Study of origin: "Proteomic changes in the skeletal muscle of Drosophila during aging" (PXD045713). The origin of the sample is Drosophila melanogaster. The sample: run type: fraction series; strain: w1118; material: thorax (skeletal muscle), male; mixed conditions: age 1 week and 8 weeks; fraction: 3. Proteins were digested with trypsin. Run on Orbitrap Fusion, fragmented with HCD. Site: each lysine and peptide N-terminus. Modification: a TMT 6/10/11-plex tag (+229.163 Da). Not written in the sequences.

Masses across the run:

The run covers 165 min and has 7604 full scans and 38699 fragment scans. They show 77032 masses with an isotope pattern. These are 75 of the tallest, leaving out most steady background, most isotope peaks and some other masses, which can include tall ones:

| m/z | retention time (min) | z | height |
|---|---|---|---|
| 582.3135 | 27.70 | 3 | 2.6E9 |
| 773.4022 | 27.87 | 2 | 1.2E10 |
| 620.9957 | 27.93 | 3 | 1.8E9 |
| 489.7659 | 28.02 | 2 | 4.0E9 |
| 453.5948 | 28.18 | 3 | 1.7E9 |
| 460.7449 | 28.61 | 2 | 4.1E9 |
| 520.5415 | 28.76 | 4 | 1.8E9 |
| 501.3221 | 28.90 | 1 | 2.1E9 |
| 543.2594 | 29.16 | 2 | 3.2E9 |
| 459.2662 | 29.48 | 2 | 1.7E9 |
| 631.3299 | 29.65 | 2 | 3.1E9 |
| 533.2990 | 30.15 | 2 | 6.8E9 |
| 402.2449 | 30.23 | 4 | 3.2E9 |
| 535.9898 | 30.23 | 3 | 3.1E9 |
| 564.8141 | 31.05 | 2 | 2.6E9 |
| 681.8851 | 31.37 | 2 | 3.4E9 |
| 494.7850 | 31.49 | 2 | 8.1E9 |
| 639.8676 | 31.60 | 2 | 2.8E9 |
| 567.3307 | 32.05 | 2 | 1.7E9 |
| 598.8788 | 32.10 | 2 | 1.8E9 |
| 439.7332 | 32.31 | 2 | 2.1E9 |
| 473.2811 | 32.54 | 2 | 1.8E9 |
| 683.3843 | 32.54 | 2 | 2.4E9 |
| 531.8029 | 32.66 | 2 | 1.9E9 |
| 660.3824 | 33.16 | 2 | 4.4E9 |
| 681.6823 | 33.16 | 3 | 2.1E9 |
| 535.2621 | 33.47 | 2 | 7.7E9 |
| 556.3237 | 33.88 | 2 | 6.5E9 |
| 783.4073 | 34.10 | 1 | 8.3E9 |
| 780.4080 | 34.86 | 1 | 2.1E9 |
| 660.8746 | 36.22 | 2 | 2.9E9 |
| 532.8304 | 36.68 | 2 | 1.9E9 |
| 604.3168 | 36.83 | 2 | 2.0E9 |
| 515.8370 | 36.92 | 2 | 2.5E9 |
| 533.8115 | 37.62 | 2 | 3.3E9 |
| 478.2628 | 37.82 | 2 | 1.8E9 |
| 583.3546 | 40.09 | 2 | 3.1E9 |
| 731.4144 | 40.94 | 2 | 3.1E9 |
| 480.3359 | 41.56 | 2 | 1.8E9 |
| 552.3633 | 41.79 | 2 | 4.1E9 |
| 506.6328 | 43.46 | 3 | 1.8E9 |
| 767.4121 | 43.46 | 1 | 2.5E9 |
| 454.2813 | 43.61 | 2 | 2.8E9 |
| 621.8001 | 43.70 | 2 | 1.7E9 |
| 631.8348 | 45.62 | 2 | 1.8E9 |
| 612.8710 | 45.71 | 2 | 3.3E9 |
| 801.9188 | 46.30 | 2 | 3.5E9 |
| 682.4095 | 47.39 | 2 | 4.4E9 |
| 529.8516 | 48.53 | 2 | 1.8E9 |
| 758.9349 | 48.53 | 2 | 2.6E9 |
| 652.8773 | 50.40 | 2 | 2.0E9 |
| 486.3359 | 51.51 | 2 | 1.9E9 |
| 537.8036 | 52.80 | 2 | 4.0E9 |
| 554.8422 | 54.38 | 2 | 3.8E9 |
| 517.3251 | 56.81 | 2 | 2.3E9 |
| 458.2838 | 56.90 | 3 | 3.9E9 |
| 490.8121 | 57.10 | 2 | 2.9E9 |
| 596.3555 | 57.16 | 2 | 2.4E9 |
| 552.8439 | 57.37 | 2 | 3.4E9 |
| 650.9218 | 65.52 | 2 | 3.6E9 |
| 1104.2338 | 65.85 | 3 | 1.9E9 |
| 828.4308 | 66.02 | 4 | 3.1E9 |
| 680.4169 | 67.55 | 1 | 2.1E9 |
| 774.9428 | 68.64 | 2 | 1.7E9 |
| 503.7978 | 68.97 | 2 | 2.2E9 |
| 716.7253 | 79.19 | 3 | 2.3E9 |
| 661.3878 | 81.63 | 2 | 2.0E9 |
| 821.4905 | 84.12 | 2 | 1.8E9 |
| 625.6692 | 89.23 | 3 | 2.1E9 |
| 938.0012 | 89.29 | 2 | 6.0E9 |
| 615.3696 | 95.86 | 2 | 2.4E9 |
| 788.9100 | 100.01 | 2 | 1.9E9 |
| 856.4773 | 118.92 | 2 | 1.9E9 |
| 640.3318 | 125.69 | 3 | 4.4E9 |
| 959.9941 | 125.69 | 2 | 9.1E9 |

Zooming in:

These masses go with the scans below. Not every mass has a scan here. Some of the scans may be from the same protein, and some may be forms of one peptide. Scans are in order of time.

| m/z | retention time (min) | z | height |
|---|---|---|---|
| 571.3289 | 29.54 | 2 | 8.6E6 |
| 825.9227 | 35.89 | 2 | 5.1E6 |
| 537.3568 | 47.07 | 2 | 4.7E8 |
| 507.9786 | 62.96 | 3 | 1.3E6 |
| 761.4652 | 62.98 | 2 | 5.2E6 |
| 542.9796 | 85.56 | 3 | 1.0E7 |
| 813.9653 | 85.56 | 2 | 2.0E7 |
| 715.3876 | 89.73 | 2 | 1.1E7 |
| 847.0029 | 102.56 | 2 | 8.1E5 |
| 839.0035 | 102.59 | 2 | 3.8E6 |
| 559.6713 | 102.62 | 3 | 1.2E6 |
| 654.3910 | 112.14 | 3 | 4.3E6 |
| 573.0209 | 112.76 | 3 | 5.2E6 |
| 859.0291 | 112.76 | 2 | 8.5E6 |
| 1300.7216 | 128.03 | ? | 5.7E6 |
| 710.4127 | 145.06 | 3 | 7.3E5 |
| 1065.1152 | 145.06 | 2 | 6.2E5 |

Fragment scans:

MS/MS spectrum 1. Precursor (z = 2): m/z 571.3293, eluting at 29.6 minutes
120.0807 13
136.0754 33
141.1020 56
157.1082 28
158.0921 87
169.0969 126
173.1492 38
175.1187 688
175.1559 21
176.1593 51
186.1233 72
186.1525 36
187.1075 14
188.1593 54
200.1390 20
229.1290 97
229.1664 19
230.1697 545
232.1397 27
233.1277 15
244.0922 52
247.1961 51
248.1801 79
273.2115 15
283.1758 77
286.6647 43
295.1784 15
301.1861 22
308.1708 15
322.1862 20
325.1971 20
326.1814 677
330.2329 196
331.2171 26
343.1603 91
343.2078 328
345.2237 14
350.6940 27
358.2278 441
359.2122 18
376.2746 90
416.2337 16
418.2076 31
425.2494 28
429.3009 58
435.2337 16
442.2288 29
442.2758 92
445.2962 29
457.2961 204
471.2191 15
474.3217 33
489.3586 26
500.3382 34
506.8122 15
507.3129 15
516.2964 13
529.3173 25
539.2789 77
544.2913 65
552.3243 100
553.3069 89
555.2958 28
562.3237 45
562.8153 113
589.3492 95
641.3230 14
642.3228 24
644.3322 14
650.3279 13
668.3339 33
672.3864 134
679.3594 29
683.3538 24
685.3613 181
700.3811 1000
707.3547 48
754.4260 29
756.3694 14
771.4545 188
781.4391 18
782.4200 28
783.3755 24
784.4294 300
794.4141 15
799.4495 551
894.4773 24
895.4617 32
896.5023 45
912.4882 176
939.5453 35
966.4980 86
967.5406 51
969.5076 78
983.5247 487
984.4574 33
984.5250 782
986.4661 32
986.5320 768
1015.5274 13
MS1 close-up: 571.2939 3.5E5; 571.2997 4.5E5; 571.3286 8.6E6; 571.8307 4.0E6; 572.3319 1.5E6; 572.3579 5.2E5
Best candidate: QVDQVPAR
Probability correct: 80%
Annotated peaks:
* 141.1020 = internal PA-CO
* 157.1082 = y1-H2O
* 158.0921 = y1-NH3
* 169.0969 = internal PA
* 175.1187 = y1
* 229.1290 = y2-NH3
* 230.1697 = tag ion
* 244.0922 = internal DQ
* 325.1971 = y3-H2O
* 326.1814 = y3-NH3
* 330.2329 = a1
* 343.1603 = internal VDQ
* 343.2078 = y3
* 358.2278 = b1
* 425.2494 = y4-NH3
* 429.3009 = a2
* 442.2288 = internal VDQV
* 442.2758 = y4
* 457.2961 = b2
* 553.3069 = y5-NH3
* 555.2958 = b3-NH3
* 562.3237 = prec-H2O 2+
* 562.8153 = prec-NH3 2+
* 668.3339 = y6-NH3
* 672.3864 = a4
* 683.3538 = b4-NH3
* 685.3613 = y6
* 700.3811 = b4
* 771.4545 = a5
* 781.4391 = b5-H2O
* 782.4200 = b5-NH3
* 784.4294 = y7
* 799.4495 = b5
* 896.5023 = b6
* 939.5453 = a7
* 967.5406 = b7

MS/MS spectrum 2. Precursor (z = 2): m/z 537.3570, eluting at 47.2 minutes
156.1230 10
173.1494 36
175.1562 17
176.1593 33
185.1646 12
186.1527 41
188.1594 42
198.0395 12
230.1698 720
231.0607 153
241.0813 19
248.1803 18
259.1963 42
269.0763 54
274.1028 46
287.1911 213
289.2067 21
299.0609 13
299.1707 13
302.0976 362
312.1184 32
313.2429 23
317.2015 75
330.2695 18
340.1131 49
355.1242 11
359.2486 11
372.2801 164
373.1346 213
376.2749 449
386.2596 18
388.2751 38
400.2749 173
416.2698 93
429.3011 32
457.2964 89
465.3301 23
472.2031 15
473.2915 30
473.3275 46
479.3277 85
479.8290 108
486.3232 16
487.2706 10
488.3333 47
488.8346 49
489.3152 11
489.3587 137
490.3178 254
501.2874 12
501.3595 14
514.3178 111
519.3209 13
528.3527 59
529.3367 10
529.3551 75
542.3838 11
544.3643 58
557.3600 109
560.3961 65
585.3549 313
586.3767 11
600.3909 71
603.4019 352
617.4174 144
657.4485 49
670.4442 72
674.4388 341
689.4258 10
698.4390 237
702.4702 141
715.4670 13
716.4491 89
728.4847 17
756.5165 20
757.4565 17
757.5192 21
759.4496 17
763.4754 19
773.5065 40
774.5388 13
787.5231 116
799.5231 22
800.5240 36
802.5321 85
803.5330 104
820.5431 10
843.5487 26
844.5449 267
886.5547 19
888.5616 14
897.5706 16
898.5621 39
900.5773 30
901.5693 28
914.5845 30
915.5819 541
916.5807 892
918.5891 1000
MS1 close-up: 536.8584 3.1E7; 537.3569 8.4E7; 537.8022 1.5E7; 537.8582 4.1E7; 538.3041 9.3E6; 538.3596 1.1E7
Best candidate: GLGGAIK
Probability correct: 85%
Other possibilities: GLGGALK (15%)
Annotated peaks (first sequence):
* 230.1698 = tag ion
* 259.1963 = a1
* 287.1911 = b1
* 299.1707 = internal LGGA
* 359.2486 = y1-NH3
* 372.2801 = a2
* 376.2749 = y1
* 400.2749 = b2
* 429.3011 = a3
* 457.2964 = b3
* 486.3232 = a4
* 489.3587 = y2
* 514.3178 = b4
* 528.3527 = prec-H2O 2+
* 542.3838 = y3-H2O
* 557.3600 = a5
* 560.3961 = y3
* 585.3549 = b5
* 600.3909 = y4-NH3
* 617.4174 = y4
* 670.4442 = a6
* 674.4388 = y5
* 698.4390 = b6
* 787.5231 = y6

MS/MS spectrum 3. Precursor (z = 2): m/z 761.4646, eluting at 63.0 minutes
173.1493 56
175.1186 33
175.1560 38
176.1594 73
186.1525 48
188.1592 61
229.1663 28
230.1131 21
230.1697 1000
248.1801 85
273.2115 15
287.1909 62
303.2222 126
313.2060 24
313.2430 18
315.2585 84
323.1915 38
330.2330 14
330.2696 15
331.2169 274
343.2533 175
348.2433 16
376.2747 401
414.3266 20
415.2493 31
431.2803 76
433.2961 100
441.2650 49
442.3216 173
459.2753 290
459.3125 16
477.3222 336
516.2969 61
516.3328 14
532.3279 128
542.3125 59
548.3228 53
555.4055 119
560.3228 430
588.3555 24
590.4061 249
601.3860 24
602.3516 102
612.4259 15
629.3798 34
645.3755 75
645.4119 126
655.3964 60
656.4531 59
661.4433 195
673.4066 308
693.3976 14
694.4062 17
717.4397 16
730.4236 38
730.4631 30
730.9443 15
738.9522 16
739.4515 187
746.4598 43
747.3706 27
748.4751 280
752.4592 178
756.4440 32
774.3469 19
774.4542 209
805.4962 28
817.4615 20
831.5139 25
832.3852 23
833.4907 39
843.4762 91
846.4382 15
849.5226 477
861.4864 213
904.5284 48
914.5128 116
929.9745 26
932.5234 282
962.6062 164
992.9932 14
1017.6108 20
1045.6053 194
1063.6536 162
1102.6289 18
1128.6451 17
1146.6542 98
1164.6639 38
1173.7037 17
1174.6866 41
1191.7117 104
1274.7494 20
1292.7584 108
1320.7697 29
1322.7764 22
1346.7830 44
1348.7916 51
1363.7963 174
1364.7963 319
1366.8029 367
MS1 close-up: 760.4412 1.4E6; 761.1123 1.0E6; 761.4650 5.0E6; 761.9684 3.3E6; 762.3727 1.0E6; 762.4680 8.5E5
Best candidate: TQTITSALTK
Probability correct: 99%
Annotated peaks:
* 230.1131 = internal QT
* 230.1697 = tag ion
* 303.2222 = a1
* 331.2169 = b1
* 376.2747 = y1
* 431.2803 = a2
* 441.2650 = b2-H2O
* 459.2753 = b2
* 459.3125 = y2-H2O
* 477.3222 = y2
* 532.3279 = y8 2+
* 542.3125 = b3-H2O
* 560.3228 = b3
* 590.4061 = y3
* 645.4119 = a4
* 655.3964 = b4-H2O
* 661.4433 = y4
* 673.4066 = b4
* 730.4631 = y5-H2O
* 746.4598 = a5
* 748.4751 = y5
* 752.4592 = prec-H2O 2+
* 756.4440 = b5-H2O
* 774.4542 = b5
* 831.5139 = y6-H2O
* 833.4907 = a6
* 843.4762 = b6-H2O
* 849.5226 = y6
* 861.4864 = b6
* 904.5284 = a7
* 914.5128 = b7-H2O
* 932.5234 = b7
* 962.6062 = y7
* 1017.6108 = a8
* 1045.6053 = b8
* 1063.6536 = y8
* 1128.6451 = b9-H2O
* 1146.6542 = b9
* 1173.7037 = y9-H2O
* 1174.6866 = y9-NH3
* 1191.7117 = y9

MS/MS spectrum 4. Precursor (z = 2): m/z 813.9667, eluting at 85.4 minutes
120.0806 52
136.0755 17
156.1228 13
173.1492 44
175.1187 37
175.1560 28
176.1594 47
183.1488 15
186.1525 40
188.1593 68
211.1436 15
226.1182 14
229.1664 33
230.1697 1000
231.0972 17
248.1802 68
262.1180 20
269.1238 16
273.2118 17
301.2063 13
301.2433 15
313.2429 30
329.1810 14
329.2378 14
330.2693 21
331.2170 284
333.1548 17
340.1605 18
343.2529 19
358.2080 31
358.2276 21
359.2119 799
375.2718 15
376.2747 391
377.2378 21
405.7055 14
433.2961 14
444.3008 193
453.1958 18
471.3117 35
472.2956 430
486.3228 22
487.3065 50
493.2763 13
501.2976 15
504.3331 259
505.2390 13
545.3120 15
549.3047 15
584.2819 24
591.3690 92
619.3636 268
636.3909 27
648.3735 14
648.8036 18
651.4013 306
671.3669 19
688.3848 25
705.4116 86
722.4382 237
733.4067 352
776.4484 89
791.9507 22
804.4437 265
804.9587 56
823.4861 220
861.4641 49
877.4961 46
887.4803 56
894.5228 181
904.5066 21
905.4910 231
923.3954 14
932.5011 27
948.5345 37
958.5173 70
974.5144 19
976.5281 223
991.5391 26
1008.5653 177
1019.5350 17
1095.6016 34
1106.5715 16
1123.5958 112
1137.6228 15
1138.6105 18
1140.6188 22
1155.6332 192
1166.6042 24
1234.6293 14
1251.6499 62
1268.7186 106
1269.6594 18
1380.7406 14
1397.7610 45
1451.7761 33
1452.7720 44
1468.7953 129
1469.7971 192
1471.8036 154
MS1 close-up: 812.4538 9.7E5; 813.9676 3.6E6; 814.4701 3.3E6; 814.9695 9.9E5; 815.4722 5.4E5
Best candidate: EIFNATAFQK
Probability correct: 99%
Annotated peaks:
* 120.0806 = imm. F
* 230.1697 = tag ion
* 262.1180 = internal FN
* 331.2170 = a1
* 333.1548 = internal FNA
* 359.2119 = b1
* 376.2747 = y1
* 444.3008 = a2
* 472.2956 = b2
* 486.3228 = y2-H2O
* 487.3065 = y2-NH3
* 504.3331 = y2
* 591.3690 = a3
* 619.3636 = b3
* 651.4013 = y3
* 705.4116 = y4-NH3
* 722.4382 = y4
* 733.4067 = b4
* 776.4484 = a5
* 804.4437 = b5
* 804.9587 = prec-H2O 2+
* 823.4861 = y5
* 877.4961 = y6-NH3
* 887.4803 = b6-H2O
* 894.5228 = y6
* 905.4910 = b6
* 948.5345 = a7
* 958.5173 = b7-H2O
* 976.5281 = b7
* 991.5391 = y7-NH3
* 1008.5653 = y7
* 1095.6016 = a8
* 1106.5715 = b8-NH3
* 1123.5958 = b8
* 1137.6228 = y8-H2O
* 1138.6105 = y8-NH3
* 1155.6332 = y8
* 1234.6293 = b9-NH3
* 1251.6499 = b9
* 1268.7186 = y9

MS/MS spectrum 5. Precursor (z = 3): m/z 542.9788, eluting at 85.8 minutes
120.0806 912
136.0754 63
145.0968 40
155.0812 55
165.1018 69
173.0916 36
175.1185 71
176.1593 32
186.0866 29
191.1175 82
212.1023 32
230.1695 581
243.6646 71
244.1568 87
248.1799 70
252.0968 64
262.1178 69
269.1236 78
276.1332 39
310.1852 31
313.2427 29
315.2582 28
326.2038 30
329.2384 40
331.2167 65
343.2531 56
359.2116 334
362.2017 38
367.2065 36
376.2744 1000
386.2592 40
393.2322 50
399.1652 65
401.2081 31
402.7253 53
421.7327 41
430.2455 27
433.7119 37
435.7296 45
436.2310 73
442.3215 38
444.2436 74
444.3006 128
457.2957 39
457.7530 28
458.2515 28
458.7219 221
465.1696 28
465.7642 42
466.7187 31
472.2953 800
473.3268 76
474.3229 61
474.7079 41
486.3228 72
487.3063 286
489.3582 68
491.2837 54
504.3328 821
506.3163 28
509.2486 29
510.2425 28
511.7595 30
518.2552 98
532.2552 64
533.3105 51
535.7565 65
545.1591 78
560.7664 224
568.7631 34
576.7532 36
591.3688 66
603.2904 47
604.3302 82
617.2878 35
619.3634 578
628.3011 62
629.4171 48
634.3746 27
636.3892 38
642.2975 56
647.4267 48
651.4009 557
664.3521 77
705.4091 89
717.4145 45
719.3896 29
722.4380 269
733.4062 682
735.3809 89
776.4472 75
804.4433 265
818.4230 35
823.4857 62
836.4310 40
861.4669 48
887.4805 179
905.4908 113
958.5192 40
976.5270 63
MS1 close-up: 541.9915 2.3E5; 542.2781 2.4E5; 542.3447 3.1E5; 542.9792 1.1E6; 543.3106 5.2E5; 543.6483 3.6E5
Same neutral mass as scan 4, at another charge and at about the same time. Recurring here: that scan's b5, b6, b7, y1, y2, y3, y4 and y5.
Best candidate: EIFNATAFQK
Probability correct: 99%
Annotated peaks:
* 120.0806 = imm. F
* 145.0968 = internal AT-CO
* 155.0812 = internal AT-H2O
* 173.0916 = internal AT
* 186.0866 = internal NA
* 230.1695 = tag ion
* 244.1568 = y2-NH3 2+
* 262.1178 = internal FN
* 276.1332 = internal FQ
* 326.2038 = y3 2+
* 331.2167 = a1
* 359.2116 = b1
* 376.2744 = y1
* 444.3006 = a2
* 472.2953 = b2
* 486.3228 = y2-H2O
* 487.3063 = y2-NH3
* 504.3328 = y2
* 591.3688 = a3
* 619.3634 = b3
* 634.3746 = y3-NH3
* 651.4009 = y3
* 705.4091 = y4-NH3
* 722.4380 = y4
* 733.4062 = b4
* 776.4472 = a5
* 804.4433 = b5
* 823.4857 = y5
* 887.4805 = b6-H2O
* 905.4908 = b6
* 958.5192 = b7-H2O
* 976.5270 = b7

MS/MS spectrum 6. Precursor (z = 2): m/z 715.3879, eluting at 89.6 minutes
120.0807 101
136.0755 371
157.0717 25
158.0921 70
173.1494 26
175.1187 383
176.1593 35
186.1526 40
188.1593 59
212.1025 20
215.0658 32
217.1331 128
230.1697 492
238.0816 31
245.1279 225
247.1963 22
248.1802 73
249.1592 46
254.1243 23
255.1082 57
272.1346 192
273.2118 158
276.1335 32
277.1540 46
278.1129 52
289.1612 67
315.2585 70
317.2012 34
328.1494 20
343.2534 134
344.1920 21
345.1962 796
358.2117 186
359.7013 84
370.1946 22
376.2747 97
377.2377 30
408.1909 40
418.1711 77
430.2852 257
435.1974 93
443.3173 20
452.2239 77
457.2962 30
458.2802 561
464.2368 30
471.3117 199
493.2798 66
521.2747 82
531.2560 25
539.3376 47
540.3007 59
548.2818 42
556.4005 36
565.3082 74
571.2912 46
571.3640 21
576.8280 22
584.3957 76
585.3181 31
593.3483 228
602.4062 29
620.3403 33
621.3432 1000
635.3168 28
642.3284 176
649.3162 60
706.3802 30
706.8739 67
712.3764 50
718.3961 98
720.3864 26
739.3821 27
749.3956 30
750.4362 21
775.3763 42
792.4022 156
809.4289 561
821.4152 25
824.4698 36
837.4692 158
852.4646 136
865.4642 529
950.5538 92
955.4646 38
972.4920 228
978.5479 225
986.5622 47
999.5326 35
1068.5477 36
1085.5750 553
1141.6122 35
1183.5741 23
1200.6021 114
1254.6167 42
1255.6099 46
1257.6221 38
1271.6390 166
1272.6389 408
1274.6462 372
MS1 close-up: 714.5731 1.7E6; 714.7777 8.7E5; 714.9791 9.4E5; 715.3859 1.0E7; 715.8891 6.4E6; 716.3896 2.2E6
Best candidate: DLYPFLYNR
Probability correct: 99%
Annotated peaks:
* 120.0807 = imm. F
* 136.0755 = imm. Y
* 158.0921 = y1-NH3
* 175.1187 = y1
* 217.1331 = internal PF-CO
* 230.1697 = tag ion
* 245.1279 = internal PF
* 249.1592 = internal LY-CO
* 272.1346 = y2-NH3
* 277.1540 = internal LY
* 278.1129 = internal YN
* 289.1612 = y2
* 317.2012 = a1
* 345.1962 = b1
* 358.2117 = internal PFL
* 408.1909 = internal YPF
* 430.2852 = a2
* 435.1974 = y3-NH3
* 452.2239 = y3
* 458.2802 = b2
* 521.2747 = internal LYPF
* 548.2818 = y4-NH3
* 565.3082 = y4
* 593.3483 = a3
* 621.3432 = b3
* 635.3168 = internal PFLYN
* 706.3802 = prec-H2O 2+
* 706.8739 = prec-NH3 2+
* 712.3764 = y5
* 718.3961 = b4
* 792.4022 = y6-NH3
* 809.4289 = y6
* 837.4692 = a5
* 865.4642 = b5
* 950.5538 = a6
* 955.4646 = y7-NH3
* 972.4920 = y7
* 978.5479 = b6
* 1068.5477 = y8-NH3
* 1085.5750 = y8
* 1141.6122 = b7

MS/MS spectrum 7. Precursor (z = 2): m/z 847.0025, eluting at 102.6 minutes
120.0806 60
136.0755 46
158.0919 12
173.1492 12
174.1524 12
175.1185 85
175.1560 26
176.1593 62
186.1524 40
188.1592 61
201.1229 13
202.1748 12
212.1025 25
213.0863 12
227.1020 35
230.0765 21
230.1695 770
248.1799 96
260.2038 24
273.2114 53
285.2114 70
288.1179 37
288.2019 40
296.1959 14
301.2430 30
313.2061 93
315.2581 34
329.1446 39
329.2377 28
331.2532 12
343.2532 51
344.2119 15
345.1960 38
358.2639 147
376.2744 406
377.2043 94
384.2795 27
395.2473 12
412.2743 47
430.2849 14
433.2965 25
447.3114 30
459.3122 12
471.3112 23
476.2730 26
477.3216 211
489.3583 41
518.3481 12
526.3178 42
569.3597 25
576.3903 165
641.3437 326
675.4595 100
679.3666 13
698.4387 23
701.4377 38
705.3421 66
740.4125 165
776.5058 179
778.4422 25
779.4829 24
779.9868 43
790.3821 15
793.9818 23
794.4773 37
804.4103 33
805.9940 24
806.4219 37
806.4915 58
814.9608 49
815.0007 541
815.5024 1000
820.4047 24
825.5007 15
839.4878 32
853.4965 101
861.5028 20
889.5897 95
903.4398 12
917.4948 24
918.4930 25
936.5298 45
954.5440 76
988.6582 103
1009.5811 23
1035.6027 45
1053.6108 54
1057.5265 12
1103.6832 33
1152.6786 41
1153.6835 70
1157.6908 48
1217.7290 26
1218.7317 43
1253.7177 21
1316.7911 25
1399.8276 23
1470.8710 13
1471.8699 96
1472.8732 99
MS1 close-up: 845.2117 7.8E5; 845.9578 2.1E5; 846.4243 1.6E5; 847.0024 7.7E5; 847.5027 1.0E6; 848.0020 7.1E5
Best candidate: M[+15.9949]VNDVITVVTK
Probability correct: 99%
Annotated peaks:
* 230.1695 = tag ion
* 329.1446 = internal VND
* 358.2639 = y1-H2O
* 376.2744 = y1
* 377.2043 = b1
* 412.2743 = b2-CH4SO
* 459.3122 = y2-H2O
* 476.2730 = b2
* 477.3216 = y2
* 526.3178 = b3-CH4SO
* 576.3903 = y3
* 641.3437 = b4-CH4SO
* 675.4595 = y4
* 705.3421 = b4
* 740.4125 = b5-CH4SO
* 776.5058 = y5
* 804.4103 = b5
* 815.0007 = prec-CH4SO 2+
* 815.5024 = prec-CH4SO 2+ isotope
* 853.4965 = b6-CH4SO
* 889.5897 = y6
* 917.4948 = b6
* 918.4930 = b6 isotope
* 954.5440 = b7-CH4SO
* 988.6582 = y7
* 1053.6108 = b8-CH4SO
* 1103.6832 = y8
* 1152.6786 = b9-CH4SO
* 1217.7290 = y9
* 1316.7911 = y10

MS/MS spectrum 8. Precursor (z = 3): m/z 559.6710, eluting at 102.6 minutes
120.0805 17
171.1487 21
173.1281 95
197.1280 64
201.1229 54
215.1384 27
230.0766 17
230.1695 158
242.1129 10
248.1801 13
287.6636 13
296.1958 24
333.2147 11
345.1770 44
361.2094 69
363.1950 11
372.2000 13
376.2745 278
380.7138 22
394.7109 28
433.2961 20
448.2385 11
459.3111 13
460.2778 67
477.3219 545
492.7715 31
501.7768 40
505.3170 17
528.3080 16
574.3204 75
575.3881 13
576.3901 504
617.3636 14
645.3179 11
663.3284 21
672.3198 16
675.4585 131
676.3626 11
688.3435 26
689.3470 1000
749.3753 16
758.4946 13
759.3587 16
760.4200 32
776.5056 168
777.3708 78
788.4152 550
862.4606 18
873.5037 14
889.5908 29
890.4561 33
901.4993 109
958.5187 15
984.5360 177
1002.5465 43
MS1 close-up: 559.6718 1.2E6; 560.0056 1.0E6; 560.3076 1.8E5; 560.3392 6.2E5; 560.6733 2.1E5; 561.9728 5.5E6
Compared with scan 7, the neutral mass is about 16.00 Da lighter. The peaks in common include that scan's y1, y2, y3, y4, y5 and y6. Moved by the same mass: scan 7's b1 to 361.2094, b2 to 460.2778, b4 to 689.3470, b5 to 788.4152, b6 to 901.4993.
Best candidate: MVNDVITVVTK
Probability correct: 99%
Annotated peaks:
* 173.1281 = internal TV-CO
* 197.1280 = internal IT-H2O
* 201.1229 = internal TV
* 215.1384 = internal IT
* 230.0766 = internal ND
* 230.1695 = tag ion
* 333.2147 = a1
* 361.2094 = b1
* 376.2745 = y1
* 459.3111 = y2-H2O
* 460.2778 = b2
* 477.3219 = y2
* 574.3204 = b3
* 576.3901 = y3
* 672.3198 = b4-NH3
* 675.4585 = y4
* 689.3470 = b4
* 758.4946 = y5-H2O
* 760.4200 = a5
* 776.5056 = y5
* 788.4152 = b5
* 873.5037 = a6
* 889.5908 = y6
* 901.4993 = b6
* 984.5360 = b7-H2O
* 1002.5465 = b7

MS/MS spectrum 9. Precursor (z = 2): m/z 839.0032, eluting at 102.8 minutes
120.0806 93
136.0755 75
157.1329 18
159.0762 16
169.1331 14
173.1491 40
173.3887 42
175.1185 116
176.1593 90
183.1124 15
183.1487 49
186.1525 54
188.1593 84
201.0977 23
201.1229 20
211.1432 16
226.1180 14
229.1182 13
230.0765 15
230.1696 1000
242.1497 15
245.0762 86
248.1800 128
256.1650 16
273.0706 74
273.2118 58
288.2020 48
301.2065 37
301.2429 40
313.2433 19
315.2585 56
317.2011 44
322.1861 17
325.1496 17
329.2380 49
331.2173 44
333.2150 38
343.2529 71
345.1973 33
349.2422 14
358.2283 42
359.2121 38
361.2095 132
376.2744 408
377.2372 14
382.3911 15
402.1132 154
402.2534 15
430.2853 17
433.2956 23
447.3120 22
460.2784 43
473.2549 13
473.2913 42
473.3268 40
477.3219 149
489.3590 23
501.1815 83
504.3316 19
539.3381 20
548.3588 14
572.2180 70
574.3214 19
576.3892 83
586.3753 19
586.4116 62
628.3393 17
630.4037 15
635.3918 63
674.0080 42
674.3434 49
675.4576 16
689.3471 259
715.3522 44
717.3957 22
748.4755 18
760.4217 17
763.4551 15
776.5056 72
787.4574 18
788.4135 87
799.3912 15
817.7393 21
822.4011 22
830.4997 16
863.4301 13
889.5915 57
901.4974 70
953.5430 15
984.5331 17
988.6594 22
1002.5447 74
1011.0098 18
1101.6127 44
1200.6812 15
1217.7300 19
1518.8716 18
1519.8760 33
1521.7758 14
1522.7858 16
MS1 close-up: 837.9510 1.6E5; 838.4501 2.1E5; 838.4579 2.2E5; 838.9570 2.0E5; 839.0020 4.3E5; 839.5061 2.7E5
The same neutral mass as scan 8, in a different charge state and at about the same time. The peaks in common include that scan's b6, b7, y1, y2, y3, y4, y5 and y6.
Best candidate: MVNDVITVVTK
Probability correct: 99%
Annotated peaks:
* 230.1696 = tag ion
* 333.2150 = a1
* 361.2095 = b1
* 376.2744 = y1
* 460.2784 = b2
* 477.3219 = y2
* 574.3214 = b3
* 576.3892 = y3
* 675.4576 = y4
* 689.3471 = b4
* 760.4217 = a5
* 776.5056 = y5
* 788.4135 = b5
* 889.5915 = y6
* 901.4974 = b6
* 984.5331 = b7-H2O
* 988.6594 = y7
* 1002.5447 = b7
* 1101.6127 = b8
* 1200.6812 = b9
* 1217.7300 = y9

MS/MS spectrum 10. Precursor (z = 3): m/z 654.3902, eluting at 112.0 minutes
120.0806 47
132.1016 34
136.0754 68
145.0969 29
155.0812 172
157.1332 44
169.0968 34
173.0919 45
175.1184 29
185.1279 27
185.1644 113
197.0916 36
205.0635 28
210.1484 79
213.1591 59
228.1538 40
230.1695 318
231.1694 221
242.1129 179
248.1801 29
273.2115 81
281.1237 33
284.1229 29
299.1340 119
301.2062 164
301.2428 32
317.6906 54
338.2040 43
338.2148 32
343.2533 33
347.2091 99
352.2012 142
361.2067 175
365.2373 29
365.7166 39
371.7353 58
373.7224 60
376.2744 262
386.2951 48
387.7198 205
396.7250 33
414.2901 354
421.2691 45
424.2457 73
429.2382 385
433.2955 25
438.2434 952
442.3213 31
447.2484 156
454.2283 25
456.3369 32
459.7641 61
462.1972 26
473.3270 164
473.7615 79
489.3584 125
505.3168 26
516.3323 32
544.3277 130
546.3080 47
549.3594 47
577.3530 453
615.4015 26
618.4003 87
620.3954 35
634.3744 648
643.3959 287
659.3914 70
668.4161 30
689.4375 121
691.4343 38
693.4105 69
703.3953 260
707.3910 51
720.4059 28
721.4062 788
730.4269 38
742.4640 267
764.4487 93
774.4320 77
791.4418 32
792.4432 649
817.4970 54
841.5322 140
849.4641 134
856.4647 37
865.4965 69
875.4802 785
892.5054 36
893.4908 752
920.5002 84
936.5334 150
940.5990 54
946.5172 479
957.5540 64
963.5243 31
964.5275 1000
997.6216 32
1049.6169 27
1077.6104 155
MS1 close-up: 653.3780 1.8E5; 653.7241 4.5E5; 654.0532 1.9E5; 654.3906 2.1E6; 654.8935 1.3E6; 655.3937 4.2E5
Best candidate: SGGIVVVVGM[+15.9949]GAAEIK
Probability correct: 99%
Annotated peaks:
* 230.1695 = tag ion
* 371.7353 = y5-H2O 2+
* 376.2744 = y1
* 473.7615 = y7-H2O 2+
* 489.3584 = y2
* 516.3323 = a4
* 544.3277 = b4
* 615.4015 = a5
* 618.4003 = y3
* 643.3959 = b5
* 689.4375 = y4
* 742.4640 = b6
* 817.4970 = y6
* 841.5322 = b7
* 940.5990 = b8
* 946.5172 = y7-H2O
* 957.5540 = y8-CH4SO
* 964.5275 = y7
* 997.6216 = b9

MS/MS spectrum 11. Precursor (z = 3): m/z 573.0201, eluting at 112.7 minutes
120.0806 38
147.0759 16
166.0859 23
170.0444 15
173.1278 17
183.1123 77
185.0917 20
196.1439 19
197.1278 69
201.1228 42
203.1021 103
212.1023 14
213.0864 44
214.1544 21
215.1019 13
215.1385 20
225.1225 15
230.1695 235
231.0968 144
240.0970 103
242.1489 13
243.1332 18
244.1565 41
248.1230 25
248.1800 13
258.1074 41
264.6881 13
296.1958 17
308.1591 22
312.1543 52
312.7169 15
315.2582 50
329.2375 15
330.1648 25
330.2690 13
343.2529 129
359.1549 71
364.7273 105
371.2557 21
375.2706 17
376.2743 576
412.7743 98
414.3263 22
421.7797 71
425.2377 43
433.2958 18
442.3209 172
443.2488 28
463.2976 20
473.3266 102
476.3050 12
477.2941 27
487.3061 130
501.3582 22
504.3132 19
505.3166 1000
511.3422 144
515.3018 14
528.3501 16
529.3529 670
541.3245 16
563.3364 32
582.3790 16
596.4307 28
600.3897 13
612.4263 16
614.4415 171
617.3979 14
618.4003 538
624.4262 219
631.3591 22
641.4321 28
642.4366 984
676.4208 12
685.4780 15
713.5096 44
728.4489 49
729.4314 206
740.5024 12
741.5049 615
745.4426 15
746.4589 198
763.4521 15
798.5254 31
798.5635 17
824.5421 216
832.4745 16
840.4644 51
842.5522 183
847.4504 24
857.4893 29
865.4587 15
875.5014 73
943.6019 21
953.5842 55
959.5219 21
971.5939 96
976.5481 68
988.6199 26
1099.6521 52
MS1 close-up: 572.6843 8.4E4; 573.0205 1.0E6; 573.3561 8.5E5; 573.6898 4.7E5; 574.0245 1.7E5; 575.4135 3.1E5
Best candidate: LVSIVTEQLEK
Probability correct: 99%
Annotated peaks:
* 173.1278 = internal SI-CO
* 183.1123 = internal SI-H2O
* 201.1228 = internal SI
* 203.1021 = internal TE-CO
* 213.0864 = internal TE-H2O
* 214.1544 = internal QL-CO
* 215.1385 = internal LE-CO
* 225.1225 = internal LE-H2O
* 230.1695 = tag ion
* 231.0968 = internal TE
* 240.0970 = internal EQ-H2O
* 242.1489 = internal QL
* 243.1332 = internal LE
* 244.1565 = y2-H2O 2+
* 258.1074 = internal EQ
* 312.1543 = internal VTE-H2O
* 315.2582 = a1
* 330.1648 = internal VTE
* 343.2529 = b1
* 359.1549 = internal TEQ
* 364.7273 = y4-H2O 2+
* 376.2743 = y1
* 414.3263 = a2
* 442.3209 = b2
* 443.2488 = internal IVTE
* 487.3061 = y2-H2O
* 501.3582 = a3
* 505.3166 = y2
* 511.3422 = b3-H2O
* 529.3529 = b3
* 600.3897 = y3-H2O
* 614.4415 = a4
* 618.4003 = y3
* 624.4262 = b4-H2O
* 642.4366 = b4
* 713.5096 = a5
* 728.4489 = y4-H2O
* 729.4314 = y4-NH3
* 741.5049 = b5
* 746.4589 = y4
* 824.5421 = b6-H2O
* 842.5522 = b6
* 857.4893 = y5-H2O
* 875.5014 = y5
* 943.6019 = a7
* 953.5842 = b7-H2O
* 959.5219 = y6-NH3
* 971.5939 = b7
* 976.5481 = y6
* 1099.6521 = b8

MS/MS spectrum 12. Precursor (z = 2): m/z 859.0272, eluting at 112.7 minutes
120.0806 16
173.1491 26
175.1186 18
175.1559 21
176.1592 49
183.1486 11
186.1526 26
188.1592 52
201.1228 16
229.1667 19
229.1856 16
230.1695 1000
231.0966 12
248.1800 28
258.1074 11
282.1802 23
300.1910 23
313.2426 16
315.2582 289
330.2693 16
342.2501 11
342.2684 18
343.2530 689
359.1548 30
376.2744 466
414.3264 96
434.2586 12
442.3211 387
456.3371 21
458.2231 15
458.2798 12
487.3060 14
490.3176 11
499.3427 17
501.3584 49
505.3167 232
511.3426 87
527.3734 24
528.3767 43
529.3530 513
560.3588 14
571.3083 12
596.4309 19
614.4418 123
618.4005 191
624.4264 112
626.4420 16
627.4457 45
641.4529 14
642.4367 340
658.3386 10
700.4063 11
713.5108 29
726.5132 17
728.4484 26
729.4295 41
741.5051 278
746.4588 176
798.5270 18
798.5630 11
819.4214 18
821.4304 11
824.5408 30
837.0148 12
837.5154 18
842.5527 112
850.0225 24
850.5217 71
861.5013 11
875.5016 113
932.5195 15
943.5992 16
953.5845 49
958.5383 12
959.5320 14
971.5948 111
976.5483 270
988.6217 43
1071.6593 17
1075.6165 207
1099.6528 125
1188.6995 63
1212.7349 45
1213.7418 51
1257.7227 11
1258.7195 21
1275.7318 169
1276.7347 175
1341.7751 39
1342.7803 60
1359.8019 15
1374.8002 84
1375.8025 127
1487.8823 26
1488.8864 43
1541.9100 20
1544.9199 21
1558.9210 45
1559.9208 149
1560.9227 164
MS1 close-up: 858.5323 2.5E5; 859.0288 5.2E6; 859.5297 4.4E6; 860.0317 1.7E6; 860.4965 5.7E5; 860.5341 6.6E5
The same neutral mass as scan 11, in a different charge state and at about the same time. The peaks in common include that scan's b7, b8, y1, y2, y3, y4, y5 and y6.
Best candidate: LVSIVTEQLEK
Probability correct: 99%
Annotated peaks:
* 201.1228 = internal SI
* 230.1695 = tag ion
* 231.0966 = internal TE
* 258.1074 = internal EQ
* 282.1802 = internal VSI-H2O
* 300.1910 = internal VSI
* 315.2582 = a1
* 343.2530 = b1
* 359.1548 = internal TEQ
* 376.2744 = y1
* 414.3264 = a2
* 442.3211 = b2
* 458.2231 = internal VTEQ
* 487.3060 = y2-H2O
* 501.3584 = a3
* 505.3167 = y2
* 511.3426 = b3-H2O
* 529.3530 = b3
* 614.4418 = a4
* 618.4005 = y3
* 624.4264 = b4-H2O
* 642.4367 = b4
* 713.5108 = a5
* 728.4484 = y4-H2O
* 729.4295 = y4-NH3
* 741.5051 = b5
* 746.4588 = y4
* 824.5408 = b6-H2O
* 842.5527 = b6
* 850.0225 = prec-H2O 2+
* 875.5016 = y5
* 943.5992 = a7
* 953.5845 = b7-H2O
* 958.5383 = y6-H2O
* 971.5948 = b7
* 976.5483 = y6
* 1071.6593 = a8
* 1075.6165 = y7
* 1099.6528 = b8
* 1188.6995 = y8
* 1212.7349 = b9
* 1213.7418 = b9 isotope
* 1257.7227 = y9-H2O
* 1275.7318 = y9
* 1276.7347 = y9 isotope
* 1341.7751 = b10
* 1342.7803 = b10 isotope
* 1374.8002 = y10
* 1375.8025 = y10 isotope

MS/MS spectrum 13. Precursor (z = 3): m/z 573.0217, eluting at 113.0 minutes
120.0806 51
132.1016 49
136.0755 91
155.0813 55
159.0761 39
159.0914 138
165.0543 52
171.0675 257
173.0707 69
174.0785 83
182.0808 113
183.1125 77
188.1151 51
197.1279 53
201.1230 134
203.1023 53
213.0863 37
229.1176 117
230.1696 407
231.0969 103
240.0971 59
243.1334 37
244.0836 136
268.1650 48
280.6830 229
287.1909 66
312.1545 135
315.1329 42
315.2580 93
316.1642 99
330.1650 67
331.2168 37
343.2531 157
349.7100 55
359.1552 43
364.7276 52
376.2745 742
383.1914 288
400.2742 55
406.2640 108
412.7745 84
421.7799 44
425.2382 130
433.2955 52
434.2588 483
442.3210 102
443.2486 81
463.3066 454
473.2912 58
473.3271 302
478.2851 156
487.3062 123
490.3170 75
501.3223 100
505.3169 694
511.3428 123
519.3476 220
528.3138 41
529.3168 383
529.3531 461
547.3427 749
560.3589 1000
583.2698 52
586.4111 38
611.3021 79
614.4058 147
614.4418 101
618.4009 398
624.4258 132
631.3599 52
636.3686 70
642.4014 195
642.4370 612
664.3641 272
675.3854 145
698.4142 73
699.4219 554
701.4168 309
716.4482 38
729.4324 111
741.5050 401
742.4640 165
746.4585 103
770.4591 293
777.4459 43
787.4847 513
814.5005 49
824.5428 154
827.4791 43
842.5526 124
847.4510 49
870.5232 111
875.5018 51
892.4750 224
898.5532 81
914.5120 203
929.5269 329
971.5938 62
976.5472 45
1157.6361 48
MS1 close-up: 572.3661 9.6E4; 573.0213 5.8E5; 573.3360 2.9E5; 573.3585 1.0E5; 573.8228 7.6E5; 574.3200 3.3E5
The same neutral mass as scan 12, at another charge and at about the same time. Recurring here: scan 12's b6, b7, y1, y2, y3, y4, y5 and y6.
Best candidate: LVSIVTEQLEK
Probability correct: 99%
Annotated peaks:
* 230.1696 = tag ion
* 312.1545 = internal VTE-H2O
* 315.2580 = a1
* 330.1650 = internal VTE
* 343.2531 = b1
* 359.1552 = internal TEQ
* 364.7276 = y4-H2O 2+
* 376.2745 = y1
* 442.3210 = b2
* 443.2486 = internal IVTE
* 487.3062 = y2-H2O
* 505.3169 = y2
* 511.3428 = b3-H2O
* 529.3531 = b3
* 614.4418 = a4
* 618.4009 = y3
* 624.4258 = b4-H2O
* 642.4370 = b4
* 729.4324 = y4-NH3
* 741.5050 = b5
* 746.4585 = y4
* 824.5428 = b6-H2O
* 842.5526 = b6
* 875.5018 = y5
* 971.5938 = b7
* 976.5472 = y6

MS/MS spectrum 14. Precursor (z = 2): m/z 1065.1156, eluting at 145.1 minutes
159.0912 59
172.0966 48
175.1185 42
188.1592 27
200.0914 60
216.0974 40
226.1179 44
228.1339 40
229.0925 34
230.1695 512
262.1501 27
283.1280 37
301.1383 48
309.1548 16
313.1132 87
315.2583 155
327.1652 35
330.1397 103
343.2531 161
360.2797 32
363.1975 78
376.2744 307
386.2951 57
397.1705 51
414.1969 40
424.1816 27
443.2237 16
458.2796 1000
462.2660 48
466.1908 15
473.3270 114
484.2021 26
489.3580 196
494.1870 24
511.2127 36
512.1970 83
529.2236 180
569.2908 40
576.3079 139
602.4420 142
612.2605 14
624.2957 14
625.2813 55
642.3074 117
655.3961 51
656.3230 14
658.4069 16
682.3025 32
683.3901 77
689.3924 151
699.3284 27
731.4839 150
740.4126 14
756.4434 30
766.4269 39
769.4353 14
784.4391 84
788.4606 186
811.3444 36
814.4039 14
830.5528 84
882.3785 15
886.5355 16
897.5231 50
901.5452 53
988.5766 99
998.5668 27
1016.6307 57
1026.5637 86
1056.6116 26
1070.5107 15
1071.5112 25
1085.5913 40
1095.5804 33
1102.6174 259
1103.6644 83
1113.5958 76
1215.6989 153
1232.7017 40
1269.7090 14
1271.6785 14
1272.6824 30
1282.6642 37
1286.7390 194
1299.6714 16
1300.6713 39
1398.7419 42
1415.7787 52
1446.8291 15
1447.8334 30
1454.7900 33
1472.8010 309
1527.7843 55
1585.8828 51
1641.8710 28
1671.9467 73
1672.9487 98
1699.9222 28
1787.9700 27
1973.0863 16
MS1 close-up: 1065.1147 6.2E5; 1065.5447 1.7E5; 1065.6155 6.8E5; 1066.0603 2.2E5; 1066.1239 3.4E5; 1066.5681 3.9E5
Best candidate: IDPQTLESWVEILK
Probability correct: 99%
Annotated peaks:
* 159.0912 = imm. W
* 226.1179 = internal PQ
* 230.1695 = tag ion
* 309.1548 = internal PQT-H2O
* 315.2583 = a1
* 327.1652 = internal PQT
* 343.2531 = b1
* 376.2744 = y1
* 458.2796 = b2
* 489.3580 = y2
* 569.2908 = internal PQTLE
* 602.4420 = y3
* 655.3961 = a4
* 656.3230 = internal PQTLES
* 683.3901 = b4
* 731.4839 = y4
* 756.4434 = a5
* 766.4269 = b5-H2O
* 784.4391 = b5
* 830.5528 = y5
* 897.5231 = b6
* 998.5668 = a7
* 1016.6307 = y6
* 1026.5637 = b7
* 1095.5804 = b8-H2O
* 1103.6644 = y7
* 1113.5958 = b8
* 1232.7017 = y8
* 1271.6785 = a9
* 1299.6714 = b9
* 1398.7419 = b10
* 1446.8291 = y10
* 1527.7843 = b11
* 1671.9467 = y12
* 1672.9487 = y12 isotope

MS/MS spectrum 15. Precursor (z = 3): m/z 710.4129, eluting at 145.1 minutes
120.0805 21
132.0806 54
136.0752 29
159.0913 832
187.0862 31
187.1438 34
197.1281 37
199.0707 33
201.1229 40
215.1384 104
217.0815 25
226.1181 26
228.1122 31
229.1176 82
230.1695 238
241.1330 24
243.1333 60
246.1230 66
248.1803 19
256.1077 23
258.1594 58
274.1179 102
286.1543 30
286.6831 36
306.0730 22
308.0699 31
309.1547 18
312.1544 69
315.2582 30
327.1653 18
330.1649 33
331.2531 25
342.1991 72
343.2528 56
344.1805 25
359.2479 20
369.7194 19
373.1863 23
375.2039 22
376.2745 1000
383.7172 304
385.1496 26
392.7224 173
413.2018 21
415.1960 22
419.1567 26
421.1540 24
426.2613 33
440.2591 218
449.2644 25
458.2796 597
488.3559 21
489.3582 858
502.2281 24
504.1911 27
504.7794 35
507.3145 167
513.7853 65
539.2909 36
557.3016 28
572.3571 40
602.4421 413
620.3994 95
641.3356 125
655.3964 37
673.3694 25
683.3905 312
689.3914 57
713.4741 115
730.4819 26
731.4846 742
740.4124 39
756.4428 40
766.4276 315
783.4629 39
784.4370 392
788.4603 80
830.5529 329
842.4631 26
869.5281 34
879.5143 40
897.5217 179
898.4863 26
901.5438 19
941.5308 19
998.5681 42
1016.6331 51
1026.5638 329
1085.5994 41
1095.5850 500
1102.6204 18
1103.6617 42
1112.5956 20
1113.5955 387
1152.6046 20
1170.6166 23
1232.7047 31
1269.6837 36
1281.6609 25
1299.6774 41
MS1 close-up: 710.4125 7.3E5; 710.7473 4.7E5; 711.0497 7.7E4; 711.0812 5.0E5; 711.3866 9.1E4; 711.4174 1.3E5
The same neutral mass as scan 14, at another charge and at about the same time. Shared peaks include scan 14's y1, y2, y3, y4, y5, y6, y7 and y8.
Best candidate: IDPQTLESWVEILK
Probability correct: 99%
Annotated peaks:
* 159.0913 = imm. W
* 187.1438 = internal TL-CO
* 197.1281 = internal TL-H2O
* 199.0707 = internal ES-H2O
* 201.1229 = internal VE-CO
* 215.1384 = internal TL
* 217.0815 = internal ES
* 226.1181 = internal PQ
* 229.1176 = internal VE
* 230.1695 = tag ion
* 243.1333 = internal LE
* 246.1230 = internal SW-CO
* 256.1077 = internal SW-H2O
* 258.1594 = internal WV-CO
* 274.1179 = internal SW
* 286.1543 = internal WV
* 309.1547 = internal PQT-H2O
* 312.1544 = internal LES-H2O
* 315.2582 = a1
* 327.1653 = internal PQT
* 330.1649 = internal LES
* 342.1991 = internal VEI
* 343.2528 = b1
* 344.1805 = internal TLE
* 359.2479 = y1-NH3
* 373.1863 = internal SWV
* 376.2745 = y1
* 415.1960 = internal WVE
* 458.2796 = b2
* 489.3582 = y2
* 502.2281 = internal ESWV
* 602.4421 = y3
* 655.3964 = a4
* 683.3905 = b4
* 713.4741 = y4-H2O
* 731.4846 = y4
* 756.4428 = a5
* 766.4276 = b5-H2O
* 784.4370 = b5
* 830.5529 = y5
* 869.5281 = a6
* 879.5143 = b6-H2O
* 897.5217 = b6
* 998.5681 = a7
* 1016.6331 = y6
* 1026.5638 = b7
* 1085.5994 = a8
* 1095.5850 = b8-H2O
* 1103.6617 = y7
* 1113.5955 = b8
* 1232.7047 = y8
* 1281.6609 = b9-H2O
* 1299.6774 = b9

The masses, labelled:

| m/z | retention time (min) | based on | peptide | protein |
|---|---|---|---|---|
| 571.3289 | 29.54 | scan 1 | QVDQVPAR (uncertain) | Ank2, if the peptide is right |
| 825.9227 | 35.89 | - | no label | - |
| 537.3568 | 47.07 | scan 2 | GLGGAIK | Sord1 |
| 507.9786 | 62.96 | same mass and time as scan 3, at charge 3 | TQTITSALTK | Ank2 |
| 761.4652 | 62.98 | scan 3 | TQTITSALTK | Ank2 |
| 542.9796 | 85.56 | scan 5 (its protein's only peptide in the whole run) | EIFNATAFQK | Glyoxylate reductase/hydroxypyruvate reductase (Q8MR05) (rests on one peptide) |
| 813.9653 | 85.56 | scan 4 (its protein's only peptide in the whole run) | EIFNATAFQK | Glyoxylate reductase/hydroxypyruvate reductase (Q8MR05) (rests on one peptide) |
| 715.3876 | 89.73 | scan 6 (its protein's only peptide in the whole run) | DLYPFLYNR | IP12389p (Q29QU0) (rests on one peptide) |
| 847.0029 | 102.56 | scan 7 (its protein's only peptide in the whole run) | M[+15.9949]VNDVITVVTK | pic (rests on one peptide) |
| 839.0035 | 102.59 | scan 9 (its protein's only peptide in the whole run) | MVNDVITVVTK | pic (rests on one peptide) |
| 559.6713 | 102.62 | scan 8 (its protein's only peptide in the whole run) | MVNDVITVVTK | pic (rests on one peptide) |
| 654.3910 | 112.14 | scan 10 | SGGIVVVVGM[+15.9949]GAAEIK | Sord1 |
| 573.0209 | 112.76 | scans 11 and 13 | LVSIVTEQLEK | sxc |
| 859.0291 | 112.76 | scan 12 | LVSIVTEQLEK | sxc |
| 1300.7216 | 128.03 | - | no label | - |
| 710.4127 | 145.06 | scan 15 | IDPQTLESWVEILK | sxc |
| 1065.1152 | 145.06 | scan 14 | IDPQTLESWVEILK | sxc |

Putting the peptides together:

- Scans 2 and 10: 2 peptides of Sorbitol dehydrogenase (Sord1, Q960H1). These scans cover residues 263-278 and 338-344 of its 360 residues.
- Scans 11, 12, 13, 14 and 15: 2 peptides of UDP-N-acetylglucosamine--peptide N-acetylglucosaminyltransferase 110 kDa subunit (sxc, Q7KJA9). These scans cover residues 518-528 and 873-886 of its 1059 residues.